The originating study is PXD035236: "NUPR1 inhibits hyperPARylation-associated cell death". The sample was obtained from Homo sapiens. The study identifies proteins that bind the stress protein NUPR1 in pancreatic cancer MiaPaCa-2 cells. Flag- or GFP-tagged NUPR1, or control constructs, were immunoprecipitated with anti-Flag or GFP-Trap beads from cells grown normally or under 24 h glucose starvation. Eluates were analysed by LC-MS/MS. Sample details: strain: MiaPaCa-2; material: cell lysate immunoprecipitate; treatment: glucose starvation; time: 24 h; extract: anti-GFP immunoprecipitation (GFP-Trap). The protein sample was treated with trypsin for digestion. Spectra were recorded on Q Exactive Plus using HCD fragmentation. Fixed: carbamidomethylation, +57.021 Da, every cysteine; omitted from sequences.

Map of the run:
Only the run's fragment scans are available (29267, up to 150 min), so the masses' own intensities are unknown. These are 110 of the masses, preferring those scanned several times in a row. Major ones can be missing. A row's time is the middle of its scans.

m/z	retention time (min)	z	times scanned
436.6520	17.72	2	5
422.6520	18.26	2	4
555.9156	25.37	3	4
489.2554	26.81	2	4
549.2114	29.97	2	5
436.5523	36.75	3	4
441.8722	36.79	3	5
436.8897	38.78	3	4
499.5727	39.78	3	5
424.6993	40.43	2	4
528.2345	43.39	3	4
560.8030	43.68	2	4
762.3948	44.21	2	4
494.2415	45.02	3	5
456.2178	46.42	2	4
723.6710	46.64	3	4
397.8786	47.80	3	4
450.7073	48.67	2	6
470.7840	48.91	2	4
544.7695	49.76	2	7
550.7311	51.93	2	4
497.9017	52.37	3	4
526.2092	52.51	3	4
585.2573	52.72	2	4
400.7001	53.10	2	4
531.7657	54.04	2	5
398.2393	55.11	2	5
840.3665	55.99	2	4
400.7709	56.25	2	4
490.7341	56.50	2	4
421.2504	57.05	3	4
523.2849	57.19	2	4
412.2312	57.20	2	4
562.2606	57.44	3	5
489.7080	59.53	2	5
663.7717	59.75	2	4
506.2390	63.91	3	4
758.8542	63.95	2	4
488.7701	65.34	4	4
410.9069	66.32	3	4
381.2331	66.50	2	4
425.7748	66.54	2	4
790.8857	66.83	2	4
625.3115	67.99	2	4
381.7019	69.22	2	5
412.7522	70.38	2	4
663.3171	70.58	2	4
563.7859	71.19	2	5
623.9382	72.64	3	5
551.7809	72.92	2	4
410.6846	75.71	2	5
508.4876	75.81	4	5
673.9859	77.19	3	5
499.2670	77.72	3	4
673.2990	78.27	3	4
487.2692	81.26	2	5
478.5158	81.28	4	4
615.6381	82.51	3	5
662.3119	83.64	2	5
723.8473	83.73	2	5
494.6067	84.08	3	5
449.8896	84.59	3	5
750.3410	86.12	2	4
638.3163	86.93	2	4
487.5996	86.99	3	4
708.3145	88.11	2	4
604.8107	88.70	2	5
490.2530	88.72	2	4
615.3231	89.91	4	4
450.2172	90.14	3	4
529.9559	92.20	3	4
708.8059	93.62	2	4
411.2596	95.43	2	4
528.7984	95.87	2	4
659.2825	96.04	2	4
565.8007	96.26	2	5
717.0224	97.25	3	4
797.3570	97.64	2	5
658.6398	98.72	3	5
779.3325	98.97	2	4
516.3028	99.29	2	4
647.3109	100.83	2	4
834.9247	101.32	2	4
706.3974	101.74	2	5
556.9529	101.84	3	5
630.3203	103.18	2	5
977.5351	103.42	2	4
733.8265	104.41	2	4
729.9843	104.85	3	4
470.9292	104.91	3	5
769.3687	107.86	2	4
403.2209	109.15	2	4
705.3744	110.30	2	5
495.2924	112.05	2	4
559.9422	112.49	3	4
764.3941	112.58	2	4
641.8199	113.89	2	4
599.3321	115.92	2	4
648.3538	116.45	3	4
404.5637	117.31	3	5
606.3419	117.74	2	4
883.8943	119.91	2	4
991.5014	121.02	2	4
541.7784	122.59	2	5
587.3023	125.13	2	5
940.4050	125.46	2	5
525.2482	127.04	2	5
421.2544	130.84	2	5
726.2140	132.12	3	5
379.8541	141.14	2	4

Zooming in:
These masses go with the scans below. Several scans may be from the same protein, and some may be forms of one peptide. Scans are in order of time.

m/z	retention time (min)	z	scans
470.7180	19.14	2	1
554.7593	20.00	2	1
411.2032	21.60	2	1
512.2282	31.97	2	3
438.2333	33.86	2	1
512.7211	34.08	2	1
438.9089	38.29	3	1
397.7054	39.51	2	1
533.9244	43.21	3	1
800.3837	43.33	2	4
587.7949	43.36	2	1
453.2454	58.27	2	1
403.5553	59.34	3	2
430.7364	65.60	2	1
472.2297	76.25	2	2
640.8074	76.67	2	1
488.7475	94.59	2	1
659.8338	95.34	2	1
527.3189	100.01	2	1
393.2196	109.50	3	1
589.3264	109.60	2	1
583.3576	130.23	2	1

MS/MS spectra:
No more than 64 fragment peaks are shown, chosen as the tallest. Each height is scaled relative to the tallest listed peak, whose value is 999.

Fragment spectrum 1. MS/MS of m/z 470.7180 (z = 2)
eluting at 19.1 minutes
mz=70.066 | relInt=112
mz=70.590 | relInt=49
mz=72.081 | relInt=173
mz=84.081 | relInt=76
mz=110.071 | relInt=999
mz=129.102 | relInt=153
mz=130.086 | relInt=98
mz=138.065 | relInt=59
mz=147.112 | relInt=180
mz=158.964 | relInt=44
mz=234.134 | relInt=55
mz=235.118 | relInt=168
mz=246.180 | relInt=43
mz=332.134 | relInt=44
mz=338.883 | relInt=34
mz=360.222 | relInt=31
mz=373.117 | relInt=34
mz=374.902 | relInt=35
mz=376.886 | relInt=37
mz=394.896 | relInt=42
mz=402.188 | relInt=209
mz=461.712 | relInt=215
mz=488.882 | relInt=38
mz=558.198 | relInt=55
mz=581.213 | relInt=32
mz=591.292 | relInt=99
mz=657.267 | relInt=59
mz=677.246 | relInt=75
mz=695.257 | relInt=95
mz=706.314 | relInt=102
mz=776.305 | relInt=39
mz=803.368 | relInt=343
Assignments:
ion	m/z
y(1) +K	147.112
y(2) +V	246.180
y(3) +N	360.222
y(5) +CA	591.292
y(6) +D	706.314
y(7) +P	803.368
y(7)++	402.188
b(2) +HP	235.118
b(5) +DCA	581.213
b(6) +N	695.257
y(1)-H2O	129.102
y(1)-NH3	130.086
b(3)-H2O	332.134
b(6)-H2O	677.246
b(7)-H2O	776.305
parent-H2O++	461.712
int. PDC	373.117
int. PDCAN	558.198
int. PDCANV	657.267
Imm-P	70.066
Imm-V	72.081
Imm-K-NH3	84.081
Imm-H	110.071
Peptide: HPDCANVK [confident, 99%]
Protein: E3 ubiquitin-protein ligase TRIP12 (TRIP12, Q14669)

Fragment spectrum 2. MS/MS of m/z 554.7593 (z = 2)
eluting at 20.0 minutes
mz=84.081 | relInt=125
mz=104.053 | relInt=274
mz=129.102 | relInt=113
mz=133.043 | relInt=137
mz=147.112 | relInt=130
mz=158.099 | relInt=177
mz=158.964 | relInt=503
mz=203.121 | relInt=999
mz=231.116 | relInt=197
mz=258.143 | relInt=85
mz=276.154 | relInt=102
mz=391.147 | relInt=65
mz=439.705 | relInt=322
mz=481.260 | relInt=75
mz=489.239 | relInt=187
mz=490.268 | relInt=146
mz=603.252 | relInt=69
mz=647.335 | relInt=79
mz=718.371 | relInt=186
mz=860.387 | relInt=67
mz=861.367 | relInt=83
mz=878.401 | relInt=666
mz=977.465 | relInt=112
Assignments:
ion	m/z
y(1) +K	147.112
y(2) +E	276.154
y(5) +NKE	647.335
y(6) +A	718.371
y(7) +C	878.401
y(7)++	439.705
y(8) +V	977.465
y(8)++	489.239
b(2) +MV	231.116
b(3) +C	391.147
y(1)-H2O	129.102
y(2)-H2O	258.143
y(7)-H2O	860.387
y(7)-NH3	861.367
a(2)	203.121
Imm-K-NH3	84.081
Imm-M	104.053
Imm-C(cam)	133.043
Peptide: MVCANKEEK [confident, 99%]
Protein: Glutathione reductase, mitochondrial (GSR, P00390)

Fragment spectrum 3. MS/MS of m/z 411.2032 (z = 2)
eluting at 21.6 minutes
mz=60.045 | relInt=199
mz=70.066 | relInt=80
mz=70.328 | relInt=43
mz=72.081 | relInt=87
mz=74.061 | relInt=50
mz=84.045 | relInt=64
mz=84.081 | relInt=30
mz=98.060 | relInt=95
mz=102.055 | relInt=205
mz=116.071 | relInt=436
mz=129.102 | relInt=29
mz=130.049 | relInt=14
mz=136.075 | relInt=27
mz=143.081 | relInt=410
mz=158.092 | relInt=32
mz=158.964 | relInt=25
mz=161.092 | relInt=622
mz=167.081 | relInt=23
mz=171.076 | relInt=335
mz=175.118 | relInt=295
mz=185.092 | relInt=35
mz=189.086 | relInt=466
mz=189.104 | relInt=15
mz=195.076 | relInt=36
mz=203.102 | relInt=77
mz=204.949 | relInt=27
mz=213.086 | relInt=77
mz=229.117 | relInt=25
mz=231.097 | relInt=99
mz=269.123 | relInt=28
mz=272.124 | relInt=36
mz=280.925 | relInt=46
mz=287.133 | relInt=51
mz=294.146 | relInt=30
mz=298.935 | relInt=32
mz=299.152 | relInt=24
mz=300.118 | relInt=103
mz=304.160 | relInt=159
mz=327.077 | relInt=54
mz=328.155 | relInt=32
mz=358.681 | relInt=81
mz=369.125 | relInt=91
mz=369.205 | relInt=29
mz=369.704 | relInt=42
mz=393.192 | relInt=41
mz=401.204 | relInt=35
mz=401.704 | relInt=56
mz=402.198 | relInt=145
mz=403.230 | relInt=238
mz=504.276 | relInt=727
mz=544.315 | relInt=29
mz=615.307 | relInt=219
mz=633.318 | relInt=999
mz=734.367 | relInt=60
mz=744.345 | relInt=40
Assignments:
ion	m/z
y(1) +R	175.118
y(2) +E	304.160
y(3) +V	403.230
y(4) +T	504.276
y(5) +E	633.318
y(6) +T	734.367
b(2) +ST	189.086
y(1)-NH3	158.092
y(2)-NH3	287.133
y(5)-H2O	615.307
y(6)-H2O++	358.681
b(2)-H2O	171.076
b(3)-H2O	300.118
a(1)	60.045
a(2)	161.092
parent-H2O++	402.198
int. TE-CO	203.102
int. TE-H2O	213.086
int. VE	229.117
int. TE	231.097
Imm-V	72.081
Imm-T	74.061
Imm-E-H2O	84.045
Imm-E	102.055
Peptide: STETVER [confident, 99%]
Protein: Protein deacetylase HDAC6 (HDAC6, Q9UBN7)

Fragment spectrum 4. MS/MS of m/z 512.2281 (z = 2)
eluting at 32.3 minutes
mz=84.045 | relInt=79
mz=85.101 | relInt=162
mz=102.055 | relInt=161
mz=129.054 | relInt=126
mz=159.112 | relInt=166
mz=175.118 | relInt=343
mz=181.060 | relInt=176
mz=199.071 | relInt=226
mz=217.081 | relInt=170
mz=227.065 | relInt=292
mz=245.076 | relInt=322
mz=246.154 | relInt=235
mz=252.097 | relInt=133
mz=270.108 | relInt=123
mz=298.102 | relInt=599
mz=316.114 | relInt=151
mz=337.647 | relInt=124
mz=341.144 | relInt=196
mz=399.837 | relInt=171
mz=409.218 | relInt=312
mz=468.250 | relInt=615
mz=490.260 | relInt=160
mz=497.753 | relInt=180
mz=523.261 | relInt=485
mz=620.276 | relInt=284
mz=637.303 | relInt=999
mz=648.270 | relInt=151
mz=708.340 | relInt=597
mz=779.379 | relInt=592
Assignments:
ion	m/z
y(1) +R	175.118
y(2) +A	246.154
y(3) +Y	409.218
y(4) +N	523.261
y(5) +N	637.303
y(6) +A	708.340
y(7) +A	779.379
b(2) +ED	245.076
b(3) +A	316.114
y(5)-NH3	620.276
b(2)-H2O	227.065
b(3)-H2O	298.102
a(1)	102.055
a(2)	217.081
Imm-E-H2O	84.045
Peptide: EDAANNYAR [confident, 99%]
Protein: Tubulin alpha-1A chain (TUBA1A, Q71U36) (or a close relative)

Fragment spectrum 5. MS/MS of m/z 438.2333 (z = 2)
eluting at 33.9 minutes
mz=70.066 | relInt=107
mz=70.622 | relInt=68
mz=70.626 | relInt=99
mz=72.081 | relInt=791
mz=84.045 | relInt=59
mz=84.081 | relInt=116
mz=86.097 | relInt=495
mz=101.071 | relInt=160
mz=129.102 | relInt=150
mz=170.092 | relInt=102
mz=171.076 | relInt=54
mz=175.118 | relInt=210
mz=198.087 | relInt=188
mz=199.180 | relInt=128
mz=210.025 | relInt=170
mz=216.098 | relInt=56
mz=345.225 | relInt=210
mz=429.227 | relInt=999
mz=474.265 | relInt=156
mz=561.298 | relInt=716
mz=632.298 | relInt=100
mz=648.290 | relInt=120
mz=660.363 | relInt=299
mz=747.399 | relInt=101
Assignments:
ion	m/z
y(1) +R	175.118
y(3) +AV	345.225
y(4) +E	474.265
y(5) +S	561.298
y(6) +V	660.363
y(7) +S	747.399
b(2) +QS	216.098
b(2)-H2O	198.087
a(1)	101.071
parent-H2O++	429.227
Imm-V	72.081
Imm-E-H2O	84.045
Peptide: QSVSEAVR [confident, 99%]
Protein: Dedicator of cytokinesis protein 11 (DOCK11, Q5JSL3)

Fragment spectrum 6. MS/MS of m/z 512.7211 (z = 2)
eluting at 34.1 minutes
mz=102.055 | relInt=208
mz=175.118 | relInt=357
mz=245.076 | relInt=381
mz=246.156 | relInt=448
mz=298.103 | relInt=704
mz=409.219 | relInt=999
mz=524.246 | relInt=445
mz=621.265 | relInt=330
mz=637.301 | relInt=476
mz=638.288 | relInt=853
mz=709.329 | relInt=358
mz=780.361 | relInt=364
Relative to scan 4, the neutral mass is about 0.99 Da heavier. Shared peaks include that scan's b(2), y(1), y(2) and y(3). Moved by the same mass: that scan's y(4) to 524.246, y(5) to 638.288, y(6) to 709.329, y(7) to 780.361.
Assignments:
ion	m/z
y(1) +R	175.118
y(2) +A	246.156
y(3) +Y	409.219
y(4) +N(+0.98)	524.246
y(5) +N	638.288
y(6) +A	709.329
y(7) +A	780.361
b(2) +ED	245.076
y(5)-NH3	621.265
b(3)-H2O	298.103
a(1)	102.055
Peptide: EDAANN(+0.98)YAR [confident, 98%]
Protein: Tubulin alpha-1A chain (TUBA1A, Q71U36) (or a close relative)

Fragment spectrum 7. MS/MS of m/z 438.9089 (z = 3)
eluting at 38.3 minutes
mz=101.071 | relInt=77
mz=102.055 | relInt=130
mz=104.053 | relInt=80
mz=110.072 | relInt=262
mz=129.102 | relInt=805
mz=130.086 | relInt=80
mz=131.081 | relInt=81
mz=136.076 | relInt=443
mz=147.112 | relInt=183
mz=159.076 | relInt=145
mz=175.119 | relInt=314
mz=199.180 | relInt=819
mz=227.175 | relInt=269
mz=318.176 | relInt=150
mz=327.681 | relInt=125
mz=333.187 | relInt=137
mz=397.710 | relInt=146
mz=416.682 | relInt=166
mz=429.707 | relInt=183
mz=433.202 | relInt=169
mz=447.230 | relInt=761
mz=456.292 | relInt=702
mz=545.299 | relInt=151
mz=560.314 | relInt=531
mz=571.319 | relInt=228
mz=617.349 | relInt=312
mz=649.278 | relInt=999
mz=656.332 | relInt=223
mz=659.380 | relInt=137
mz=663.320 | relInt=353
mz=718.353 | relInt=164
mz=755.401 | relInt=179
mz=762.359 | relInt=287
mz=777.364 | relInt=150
Assignments:
ion	m/z
y(1) +R	175.119
y(3) +AS	333.187
y(4) +N	447.230
y(5) +L	560.314
y(6) +V	659.380
b(6)	656.332
b(7) +V	755.401
Imm-Q	101.071
Imm-E	102.055
Peptide: KAAQEQVLNASR [probable, 90%]
Protein: DnaJ homolog subfamily C member 2 (DNAJC2, Q99543)

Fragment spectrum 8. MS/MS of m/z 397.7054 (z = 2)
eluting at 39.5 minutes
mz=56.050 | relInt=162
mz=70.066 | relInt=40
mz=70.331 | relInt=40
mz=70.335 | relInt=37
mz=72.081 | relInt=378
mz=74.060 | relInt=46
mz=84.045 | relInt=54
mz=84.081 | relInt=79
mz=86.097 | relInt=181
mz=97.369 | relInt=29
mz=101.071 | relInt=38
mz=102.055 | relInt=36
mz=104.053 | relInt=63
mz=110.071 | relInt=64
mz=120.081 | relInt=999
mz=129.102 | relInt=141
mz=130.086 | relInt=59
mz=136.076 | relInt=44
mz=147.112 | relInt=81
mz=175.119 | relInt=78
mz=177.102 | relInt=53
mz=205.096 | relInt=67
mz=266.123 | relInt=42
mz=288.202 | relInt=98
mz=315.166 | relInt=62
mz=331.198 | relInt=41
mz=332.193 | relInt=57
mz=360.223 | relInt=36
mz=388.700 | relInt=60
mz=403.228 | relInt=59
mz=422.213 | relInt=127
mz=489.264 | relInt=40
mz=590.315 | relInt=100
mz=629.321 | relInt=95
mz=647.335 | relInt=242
Assignments:
ion	m/z
y(1) +K	147.112
y(3) +NV	360.223
y(4) +E	489.264
y(5) +T	590.315
y(6) +G	647.335
b(2) +FG	205.096
y(1)-H2O	129.102
y(1)-NH3	130.086
y(6)-H2O	629.321
y(6)-H2O++	315.166
a(2)	177.102
parent-H2O++	388.700
Imm-V	72.081
Imm-T	74.060
Imm-E-H2O	84.045
Imm-K-NH3	84.081
Imm-E	102.055
Imm-F	120.081
Peptide: FGTENVK [confident, 98%]
Protein: Dedicator of cytokinesis protein 11 (DOCK11, Q5JSL3)

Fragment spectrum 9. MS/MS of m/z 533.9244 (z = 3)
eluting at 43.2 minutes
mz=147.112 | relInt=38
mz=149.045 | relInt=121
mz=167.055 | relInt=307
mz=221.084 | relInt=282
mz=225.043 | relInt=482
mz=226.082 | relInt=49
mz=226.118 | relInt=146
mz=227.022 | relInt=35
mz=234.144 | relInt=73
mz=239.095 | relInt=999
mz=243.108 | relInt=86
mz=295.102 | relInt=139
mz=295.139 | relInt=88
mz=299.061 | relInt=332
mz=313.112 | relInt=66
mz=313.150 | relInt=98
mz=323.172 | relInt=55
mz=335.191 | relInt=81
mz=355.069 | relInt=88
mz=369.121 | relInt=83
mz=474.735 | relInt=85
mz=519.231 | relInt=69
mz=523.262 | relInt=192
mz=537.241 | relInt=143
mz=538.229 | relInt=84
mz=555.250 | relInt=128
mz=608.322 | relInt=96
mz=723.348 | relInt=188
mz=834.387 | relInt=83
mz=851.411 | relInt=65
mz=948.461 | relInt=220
Assignments:
ion	m/z
y(1) +K	147.112
y(2) +S	234.144
y(3) +T	335.191
y(6) +SSV	608.322
y(7) +D	723.348
y(8) +Q	851.411
y(9) +P	948.461
y(9)++	474.735
y(10)++ +P	523.262
b(2) +QN	243.108
b(5) +PQS	555.250
y(8)-NH3	834.387
b(2)-NH3	226.082
b(5)-H2O	537.241
b(5)-NH3	538.229
int. PQS-H2O	295.139
int. PQS	313.150
int. PPQ	323.172
Peptide: QNPQSPPQDSSVTSK [confident, 99%]
Protein: Protein deacetylase HDAC6 (HDAC6, Q9UBN7)

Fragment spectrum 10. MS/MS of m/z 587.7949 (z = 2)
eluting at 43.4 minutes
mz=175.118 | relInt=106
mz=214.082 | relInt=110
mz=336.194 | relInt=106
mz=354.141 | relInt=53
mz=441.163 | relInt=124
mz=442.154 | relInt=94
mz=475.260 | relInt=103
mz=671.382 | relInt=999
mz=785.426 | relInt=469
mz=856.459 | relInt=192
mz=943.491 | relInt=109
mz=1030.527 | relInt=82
Assignments:
ion	m/z
y(1) +R	175.118
y(4) +NSV	475.260
y(6) +PV	671.382
y(6)++	336.194
y(7) +N	785.426
y(8) +A	856.459
y(9) +S	943.491
y(10) +S	1030.527
b(3)-H2O	214.082
Peptide: GSSSANPVNSVR [confident, 99%]
Protein: Kinesin-like protein KIF2C (KIF2C, Q99661)

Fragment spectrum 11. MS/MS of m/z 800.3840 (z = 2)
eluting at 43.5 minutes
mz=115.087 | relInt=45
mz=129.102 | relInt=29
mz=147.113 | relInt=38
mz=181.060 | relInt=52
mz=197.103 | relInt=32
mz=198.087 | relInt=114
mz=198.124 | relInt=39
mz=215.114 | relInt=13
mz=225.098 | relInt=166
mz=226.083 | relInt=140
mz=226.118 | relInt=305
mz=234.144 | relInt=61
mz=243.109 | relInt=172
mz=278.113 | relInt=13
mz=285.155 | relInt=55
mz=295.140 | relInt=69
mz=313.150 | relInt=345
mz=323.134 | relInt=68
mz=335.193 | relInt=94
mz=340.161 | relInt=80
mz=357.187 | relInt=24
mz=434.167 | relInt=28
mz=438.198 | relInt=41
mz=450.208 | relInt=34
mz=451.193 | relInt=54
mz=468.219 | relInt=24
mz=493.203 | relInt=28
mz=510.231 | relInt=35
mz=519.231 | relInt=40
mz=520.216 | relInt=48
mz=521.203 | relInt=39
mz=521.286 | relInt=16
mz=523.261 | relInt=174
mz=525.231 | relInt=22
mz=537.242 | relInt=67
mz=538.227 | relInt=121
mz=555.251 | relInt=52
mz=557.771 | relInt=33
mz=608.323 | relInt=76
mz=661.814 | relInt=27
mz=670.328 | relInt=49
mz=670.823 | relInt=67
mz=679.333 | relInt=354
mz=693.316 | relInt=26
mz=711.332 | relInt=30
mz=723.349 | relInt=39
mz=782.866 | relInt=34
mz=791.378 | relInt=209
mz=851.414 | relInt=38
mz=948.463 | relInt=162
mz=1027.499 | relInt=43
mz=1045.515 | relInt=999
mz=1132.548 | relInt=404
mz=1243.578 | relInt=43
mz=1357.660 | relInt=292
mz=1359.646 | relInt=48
The same neutral mass as scan 9, at another charge and at about the same time. The peaks in common include scan 9's y(1), y(2), y(3), y(6), y(7), y(8), y(9) and y(10)++.
Assignments:
ion	m/z
y(1) +K	147.113
y(2) +S	234.144
y(3) +T	335.193
y(6) +SSV	608.323
y(7) +D	723.349
y(8) +Q	851.414
y(9) +P	948.463
y(10) +P	1045.515
y(10)++	523.261
y(11) +S	1132.548
y(13) +PQ	1357.660
y(13)++	679.333
b(2) +QN	243.109
b(3) +P	340.161
b(4) +Q	468.219
b(5) +S	555.251
y(1)-H2O	129.102
y(10)-H2O	1027.499
y(11)-H2O++	557.771
y(12)-NH3	1243.578
y(13)-H2O++	670.328
y(13)-NH3++	670.823
b(2)-H2O	225.098
b(2)-NH3	226.083
b(3)-NH3	323.134
b(4)-H2O	450.208
b(4)-NH3	451.193
b(5)-H2O	537.242
b(5)-NH3	538.227
a(2)	215.114
parent-H2O++	791.378
int. PQ-CO	198.124
int. PQ	226.118
int. PQS-H2O	295.140
int. PQS	313.150
int. PPQD	438.198
int. PPQDS	525.231
Peptide: QNPQSPPQDSSVTSK [confident, 99%]
Protein: Protein deacetylase HDAC6 (HDAC6, Q9UBN7)

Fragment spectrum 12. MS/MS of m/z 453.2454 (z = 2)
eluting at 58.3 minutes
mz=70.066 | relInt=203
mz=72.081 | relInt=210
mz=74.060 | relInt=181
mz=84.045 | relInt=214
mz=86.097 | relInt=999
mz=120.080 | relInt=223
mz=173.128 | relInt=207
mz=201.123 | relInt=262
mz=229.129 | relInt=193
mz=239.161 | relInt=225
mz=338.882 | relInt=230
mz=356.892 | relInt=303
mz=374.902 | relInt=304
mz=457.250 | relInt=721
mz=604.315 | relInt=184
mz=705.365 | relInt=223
Assignments:
ion	m/z
y(4)	457.250
y(4)++	229.129
y(5) +F	604.315
y(6) +T	705.365
b(2) +LS	201.123
a(2)	173.128
Imm-P	70.066
Imm-T	74.060
Imm-L/I	86.097
Imm-F	120.080
Peptide: LSTFPANR [probable, 90%]
Protein: Ubiquitin-conjugating enzyme E2 variant 3 (UEVLD, Q8IX04)

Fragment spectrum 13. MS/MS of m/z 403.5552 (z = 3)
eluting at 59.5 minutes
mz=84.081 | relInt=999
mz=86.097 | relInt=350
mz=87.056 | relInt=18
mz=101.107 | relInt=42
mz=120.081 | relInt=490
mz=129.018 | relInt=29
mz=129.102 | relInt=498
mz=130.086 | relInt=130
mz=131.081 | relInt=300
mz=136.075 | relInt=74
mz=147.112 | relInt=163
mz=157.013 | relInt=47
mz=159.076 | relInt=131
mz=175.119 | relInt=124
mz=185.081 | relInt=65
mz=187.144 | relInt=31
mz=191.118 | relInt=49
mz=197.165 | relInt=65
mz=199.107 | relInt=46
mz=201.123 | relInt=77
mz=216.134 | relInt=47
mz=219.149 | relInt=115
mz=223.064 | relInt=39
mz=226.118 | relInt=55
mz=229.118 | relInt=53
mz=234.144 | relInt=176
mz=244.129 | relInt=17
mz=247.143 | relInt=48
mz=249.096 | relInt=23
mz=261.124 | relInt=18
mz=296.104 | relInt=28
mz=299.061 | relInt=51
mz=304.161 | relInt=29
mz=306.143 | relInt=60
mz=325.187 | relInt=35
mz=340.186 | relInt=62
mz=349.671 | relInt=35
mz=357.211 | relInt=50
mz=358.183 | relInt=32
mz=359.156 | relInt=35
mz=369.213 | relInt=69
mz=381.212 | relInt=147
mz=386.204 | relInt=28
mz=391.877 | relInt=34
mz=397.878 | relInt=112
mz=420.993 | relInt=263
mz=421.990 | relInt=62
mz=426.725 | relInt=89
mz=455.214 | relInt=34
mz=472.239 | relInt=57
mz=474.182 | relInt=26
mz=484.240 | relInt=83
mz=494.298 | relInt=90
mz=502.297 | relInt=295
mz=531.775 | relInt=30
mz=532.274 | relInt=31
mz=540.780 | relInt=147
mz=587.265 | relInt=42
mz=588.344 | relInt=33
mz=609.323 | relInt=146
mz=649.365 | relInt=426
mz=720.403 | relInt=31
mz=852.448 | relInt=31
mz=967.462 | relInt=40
Assignments:
ion	m/z
y(1) +K	147.112
y(2) +S	234.144
y(3) +F	381.212
y(4) +L	494.298
y(5) +D	609.323
y(6)++ +K	369.213
y(7) +D	852.448
y(7)++	426.725
y(8) +D	967.462
y(8)++	484.240
y(9)++ +L	540.780
b(3) +KLD	357.211
b(4) +D	472.239
b(6)++ +KD	358.183
b(9)++ +LFS	531.775
y(1)-H2O	129.102
y(1)-NH3	130.086
y(2)-H2O	216.134
b(3)-NH3	340.186
b(4)-NH3	455.214
b(6)-NH3++	349.671
a(1)	101.107
parent-NH3+++	397.878
int. DDK	359.156
int. DDKD	474.182
Imm-K-NH3	84.081
Imm-L/I	86.097
Imm-F	120.081
b(9)++ isotope	532.274
Peptide: KLDDKDLFSK [confident, 99%]
Protein: Copine-7 (CPNE7, Q9UBL6)

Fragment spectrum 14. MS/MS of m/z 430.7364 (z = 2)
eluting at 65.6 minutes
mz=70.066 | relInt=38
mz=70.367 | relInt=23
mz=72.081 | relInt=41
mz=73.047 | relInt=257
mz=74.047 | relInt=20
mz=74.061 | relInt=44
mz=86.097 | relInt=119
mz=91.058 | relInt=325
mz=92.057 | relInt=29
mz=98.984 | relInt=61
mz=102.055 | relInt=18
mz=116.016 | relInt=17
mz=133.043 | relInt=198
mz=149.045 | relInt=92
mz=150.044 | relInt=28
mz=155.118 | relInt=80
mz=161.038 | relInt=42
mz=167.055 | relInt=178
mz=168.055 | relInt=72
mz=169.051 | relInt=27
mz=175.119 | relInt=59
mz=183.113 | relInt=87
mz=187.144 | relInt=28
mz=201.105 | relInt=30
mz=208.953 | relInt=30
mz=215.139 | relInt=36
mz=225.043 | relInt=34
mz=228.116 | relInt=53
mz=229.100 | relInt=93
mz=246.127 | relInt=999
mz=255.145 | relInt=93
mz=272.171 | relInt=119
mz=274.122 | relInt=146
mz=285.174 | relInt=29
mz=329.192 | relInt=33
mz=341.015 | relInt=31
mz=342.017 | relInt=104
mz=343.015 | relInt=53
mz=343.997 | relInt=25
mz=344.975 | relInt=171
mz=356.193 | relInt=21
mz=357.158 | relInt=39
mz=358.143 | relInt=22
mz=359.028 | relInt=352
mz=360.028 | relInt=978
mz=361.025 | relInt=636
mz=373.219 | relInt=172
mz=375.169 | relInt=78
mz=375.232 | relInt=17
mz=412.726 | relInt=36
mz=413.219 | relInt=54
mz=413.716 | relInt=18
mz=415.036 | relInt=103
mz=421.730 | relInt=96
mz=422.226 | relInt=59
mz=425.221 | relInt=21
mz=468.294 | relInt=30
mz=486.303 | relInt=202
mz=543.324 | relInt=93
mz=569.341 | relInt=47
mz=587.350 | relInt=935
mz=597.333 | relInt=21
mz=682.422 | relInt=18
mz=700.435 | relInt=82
Assignments:
ion	m/z
y(1) +R	175.119
y(2) +P	272.171
y(3) +T	373.219
y(4) +L	486.303
y(5) +T	587.350
y(6) +L	700.435
b(2) +CL	274.122
b(3) +T	375.169
y(2)-NH3	255.145
y(3)-NH3	356.193
y(4)-H2O	468.294
y(5)-H2O	569.341
y(5)-H2O++	285.174
y(6)-H2O	682.422
b(3)-H2O	357.158
a(1)	133.043
a(2)	246.127
parent-H2O++	421.730
parent-NH3++	422.226
int. LT-CO	187.144
int. LT	215.139
Imm-P	70.066
Imm-T	74.061
Imm-L/I	86.097
Peptide: CLTLTPR [confident, 99%]
Protein: Protein deacetylase HDAC6 (HDAC6, Q9UBN7)

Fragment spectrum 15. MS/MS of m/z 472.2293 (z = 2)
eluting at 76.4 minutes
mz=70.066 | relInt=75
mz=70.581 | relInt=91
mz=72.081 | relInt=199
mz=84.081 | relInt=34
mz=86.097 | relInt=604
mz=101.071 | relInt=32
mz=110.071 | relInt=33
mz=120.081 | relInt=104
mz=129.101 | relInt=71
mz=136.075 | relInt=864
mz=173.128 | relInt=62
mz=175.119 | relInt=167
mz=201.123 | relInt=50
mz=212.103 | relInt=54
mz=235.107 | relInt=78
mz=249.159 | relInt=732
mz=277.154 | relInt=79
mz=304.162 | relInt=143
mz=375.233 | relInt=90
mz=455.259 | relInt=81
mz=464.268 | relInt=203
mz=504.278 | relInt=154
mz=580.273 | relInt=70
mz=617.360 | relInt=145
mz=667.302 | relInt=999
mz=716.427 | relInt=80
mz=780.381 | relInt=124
Assignments:
ion	m/z
y(1) +R	175.119
y(2) +E	304.162
y(4) +FE	580.273
y(5) +S	667.302
y(6) +I	780.381
b(2) +YI	277.154
a(2)	249.159
int. IS-CO	173.128
int. IS	201.123
int. SF	235.107
Imm-L/I	86.097
Imm-F	120.081
Imm-Y	136.075
Peptide: YISFEER [confident, 99%]
Protein: Four and a half LIM domains protein 2 (FHL2, Q14192)

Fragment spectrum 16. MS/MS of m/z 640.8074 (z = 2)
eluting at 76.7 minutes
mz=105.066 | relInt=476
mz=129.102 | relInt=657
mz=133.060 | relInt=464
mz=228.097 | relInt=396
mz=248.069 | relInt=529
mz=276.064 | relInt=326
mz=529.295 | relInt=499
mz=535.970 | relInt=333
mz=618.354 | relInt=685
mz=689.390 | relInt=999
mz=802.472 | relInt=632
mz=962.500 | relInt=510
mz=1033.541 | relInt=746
Assignments:
ion	m/z
y(6)	618.354
y(7) +A	689.390
y(8) +L	802.472
y(9) +C	962.500
y(10) +A	1033.541
b(2) +SC	248.069
Peptide: SCACLASGSVLR [probable, 90%]
Protein: Protein deacetylase HDAC6 (HDAC6, Q9UBN7)

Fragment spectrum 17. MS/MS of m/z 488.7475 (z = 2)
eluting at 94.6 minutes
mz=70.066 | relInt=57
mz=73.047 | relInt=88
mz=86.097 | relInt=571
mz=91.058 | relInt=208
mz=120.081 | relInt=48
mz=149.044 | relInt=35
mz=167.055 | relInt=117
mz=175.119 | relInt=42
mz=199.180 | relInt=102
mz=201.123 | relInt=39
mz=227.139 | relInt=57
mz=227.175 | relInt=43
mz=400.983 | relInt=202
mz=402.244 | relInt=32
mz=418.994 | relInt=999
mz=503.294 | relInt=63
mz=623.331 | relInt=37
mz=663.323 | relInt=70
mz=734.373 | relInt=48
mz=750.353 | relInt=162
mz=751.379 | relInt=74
Assignments:
ion	m/z
y(1) +R	175.119
y(3) +LN	402.244
y(4) +T	503.294
y(5) +C	663.323
y(6) +S	750.353
b(2) +(+42.01)-AL	227.139
Imm-L/I	86.097
Peptide: (+42.01)-ALSCTLNR [confident, 99%]
Protein: tRNA (guanine(10)-N(2))-methyltransferase TRMT11 (TRMT11, Q7Z4G4)

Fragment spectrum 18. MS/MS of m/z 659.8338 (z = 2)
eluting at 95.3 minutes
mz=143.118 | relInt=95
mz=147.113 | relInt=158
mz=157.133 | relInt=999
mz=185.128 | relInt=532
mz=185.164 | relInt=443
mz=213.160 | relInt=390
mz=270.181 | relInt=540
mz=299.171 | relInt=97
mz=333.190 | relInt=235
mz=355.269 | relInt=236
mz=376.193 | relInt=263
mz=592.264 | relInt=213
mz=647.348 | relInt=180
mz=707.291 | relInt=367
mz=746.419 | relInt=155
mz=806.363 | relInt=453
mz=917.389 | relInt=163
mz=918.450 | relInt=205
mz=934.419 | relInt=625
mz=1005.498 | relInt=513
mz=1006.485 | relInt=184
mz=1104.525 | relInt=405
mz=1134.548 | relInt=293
Assignments:
ion	m/z
y(1) +K	147.113
y(2) +W	333.190
y(5) +NTV	647.348
y(6) +V	746.419
y(9) +SGD	1005.498
y(10) +E	1134.548
b(2) +AL	185.128
a(2)	157.133
Peptide: ALESGDVNTVWK [confident, 99%]
Protein: Ras GTPase-activating-like protein IQGAP1 (IQGAP1, P46940)

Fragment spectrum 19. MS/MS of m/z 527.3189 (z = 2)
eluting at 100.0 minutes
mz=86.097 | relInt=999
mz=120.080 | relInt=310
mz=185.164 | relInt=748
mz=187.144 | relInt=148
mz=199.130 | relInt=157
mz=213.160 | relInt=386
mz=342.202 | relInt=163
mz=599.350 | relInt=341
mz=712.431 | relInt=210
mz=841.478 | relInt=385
Assignments:
ion	m/z
y(5)	599.350
y(6) +L	712.431
y(7) +E	841.478
b(2) +VI	213.160
b(3) +E	342.202
a(2)	185.164
Imm-L/I	86.097
Peptide: VIELPNIQK [probable, 90%]
Protein: Ubiquitin carboxyl-terminal hydrolase 11 (USP11, P51784)

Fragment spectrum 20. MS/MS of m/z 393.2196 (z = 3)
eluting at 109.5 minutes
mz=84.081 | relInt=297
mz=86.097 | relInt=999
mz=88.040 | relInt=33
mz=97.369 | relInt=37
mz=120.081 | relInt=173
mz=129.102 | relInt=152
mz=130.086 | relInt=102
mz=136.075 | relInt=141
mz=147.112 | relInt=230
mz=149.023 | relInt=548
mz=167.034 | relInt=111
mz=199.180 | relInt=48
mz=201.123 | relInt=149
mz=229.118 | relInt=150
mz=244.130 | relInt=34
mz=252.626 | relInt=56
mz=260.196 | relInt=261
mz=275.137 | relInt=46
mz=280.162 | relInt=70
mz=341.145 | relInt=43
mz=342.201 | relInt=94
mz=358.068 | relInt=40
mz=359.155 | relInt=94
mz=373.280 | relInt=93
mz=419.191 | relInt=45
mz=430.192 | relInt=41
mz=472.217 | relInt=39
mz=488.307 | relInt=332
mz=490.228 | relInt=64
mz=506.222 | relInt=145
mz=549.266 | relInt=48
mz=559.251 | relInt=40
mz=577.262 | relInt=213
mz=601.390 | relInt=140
Assignments:
ion	m/z
y(1) +K	147.112
y(2) +I	260.196
y(3) +I	373.280
y(4) +D	488.307
y(5) +I	601.390
b(2) +DK	244.130
b(3) +D	359.155
b(4) +F	506.222
b(5) +A	577.262
y(1)-H2O	129.102
y(1)-NH3	130.086
b(3)-H2O	341.145
b(5)-H2O	559.251
a(1)	88.040
a(5)	549.266
int. ID-CO	201.123
int. ID	229.118
int. IDI	342.201
Imm-K-NH3	84.081
Imm-L/I	86.097
Imm-F	120.081
Peptide: DKDFAIDIIK [confident, 99%]
Protein: Inorganic pyrophosphatase (PPA1, Q15181)

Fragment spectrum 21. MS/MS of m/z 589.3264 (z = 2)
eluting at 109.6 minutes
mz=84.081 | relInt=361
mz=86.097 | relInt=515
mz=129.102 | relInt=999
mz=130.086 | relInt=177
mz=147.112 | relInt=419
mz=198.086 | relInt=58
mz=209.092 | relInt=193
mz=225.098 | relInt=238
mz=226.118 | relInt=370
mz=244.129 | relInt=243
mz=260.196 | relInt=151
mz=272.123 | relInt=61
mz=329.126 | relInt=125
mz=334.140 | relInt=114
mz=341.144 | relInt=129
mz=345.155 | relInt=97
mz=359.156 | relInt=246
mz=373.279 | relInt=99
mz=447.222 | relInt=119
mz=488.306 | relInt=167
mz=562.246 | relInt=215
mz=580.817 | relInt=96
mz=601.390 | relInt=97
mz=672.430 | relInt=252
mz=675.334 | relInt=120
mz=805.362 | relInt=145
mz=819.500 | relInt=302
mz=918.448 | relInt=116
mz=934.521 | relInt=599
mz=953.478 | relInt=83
The same neutral mass as scan 20, in a different charge state and at about the same time. Recurring here: that scan's b(2), b(3), y(1), y(2), y(3), y(4) and y(5).
Assignments:
ion	m/z
y(1) +K	147.112
y(2) +I	260.196
y(3) +I	373.279
y(4) +D	488.306
y(5) +I	601.390
y(6) +A	672.430
y(7) +F	819.500
y(8) +D	934.521
b(2) +DK	244.129
b(3) +D	359.156
b(8)	918.448
y(1)-H2O	129.102
y(1)-NH3	130.086
b(2)-H2O	226.118
b(3)-H2O	341.144
parent-NH3++	580.817
int. DFA	334.140
int. DFAI	447.222
Imm-K-NH3	84.081
Imm-L/I	86.097
Peptide: DKDFAIDIIK [confident, 99%]
Protein: Inorganic pyrophosphatase (PPA1, Q15181)

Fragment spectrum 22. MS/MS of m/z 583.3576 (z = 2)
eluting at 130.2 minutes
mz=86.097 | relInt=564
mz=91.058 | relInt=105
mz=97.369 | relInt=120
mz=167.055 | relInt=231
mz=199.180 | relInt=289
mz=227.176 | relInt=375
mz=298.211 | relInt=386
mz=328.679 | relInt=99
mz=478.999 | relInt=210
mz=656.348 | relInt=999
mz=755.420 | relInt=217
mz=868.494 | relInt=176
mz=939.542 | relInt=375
Assignments:
ion	m/z
y(5)	656.348
y(5)++	328.679
y(6) +V	755.420
y(7) +L	868.494
y(8) +A	939.542
b(2) +IL	227.176
b(3) +A	298.211
a(2)	199.180
Imm-L/I	86.097
Peptide: ILALVPPWTR [probable, 90%]
Protein: Elongator complex protein 3 (ELP3, Q9H9T3)

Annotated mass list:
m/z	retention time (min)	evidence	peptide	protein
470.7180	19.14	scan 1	HPDCANVK	TRIP12
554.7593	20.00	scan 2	MVCANKEEK	GSR
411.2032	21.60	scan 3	STETVER	HDAC6
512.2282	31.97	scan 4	EDAANNYAR	TUBA1A (or a close relative)
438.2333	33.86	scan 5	QSVSEAVR	DOCK11
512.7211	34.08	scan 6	EDAANN(+0.98)YAR	TUBA1A (or a close relative)
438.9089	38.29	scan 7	KAAQEQVLNASR	DNAJC2
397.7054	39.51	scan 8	FGTENVK	DOCK11
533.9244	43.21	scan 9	QNPQSPPQDSSVTSK	HDAC6
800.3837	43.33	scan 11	QNPQSPPQDSSVTSK	HDAC6
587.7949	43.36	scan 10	GSSSANPVNSVR	KIF2C
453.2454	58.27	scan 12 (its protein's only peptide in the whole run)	LSTFPANR	UEVLD (rests on one peptide)
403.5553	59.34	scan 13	KLDDKDLFSK	CPNE7
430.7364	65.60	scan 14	CLTLTPR	HDAC6
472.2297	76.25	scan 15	YISFEER	FHL2
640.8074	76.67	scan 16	SCACLASGSVLR	HDAC6
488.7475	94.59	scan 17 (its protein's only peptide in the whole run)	(+42.01)-ALSCTLNR	TRMT11 (rests on one peptide)
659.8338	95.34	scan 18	ALESGDVNTVWK	IQGAP1
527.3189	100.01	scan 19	VIELPNIQK	USP11
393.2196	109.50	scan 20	DKDFAIDIIK	PPA1
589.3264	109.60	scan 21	DKDFAIDIIK	PPA1
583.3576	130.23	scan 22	ILALVPPWTR	ELP3

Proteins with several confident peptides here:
- Scans 3, 9, 11, 14 and 16: 4 peptides of Protein deacetylase HDAC6 (HDAC6, Q9UBN7). These scans cover residues 18-32, 182-193, 441-447 and 523-529 of its 1215 residues.
- Scans 5 and 8: 2 peptides of Dedicator of cytokinesis protein 11 (DOCK11, Q5JSL3). These scans cover residues 22-29 and 1807-1813 of its 2073 residues.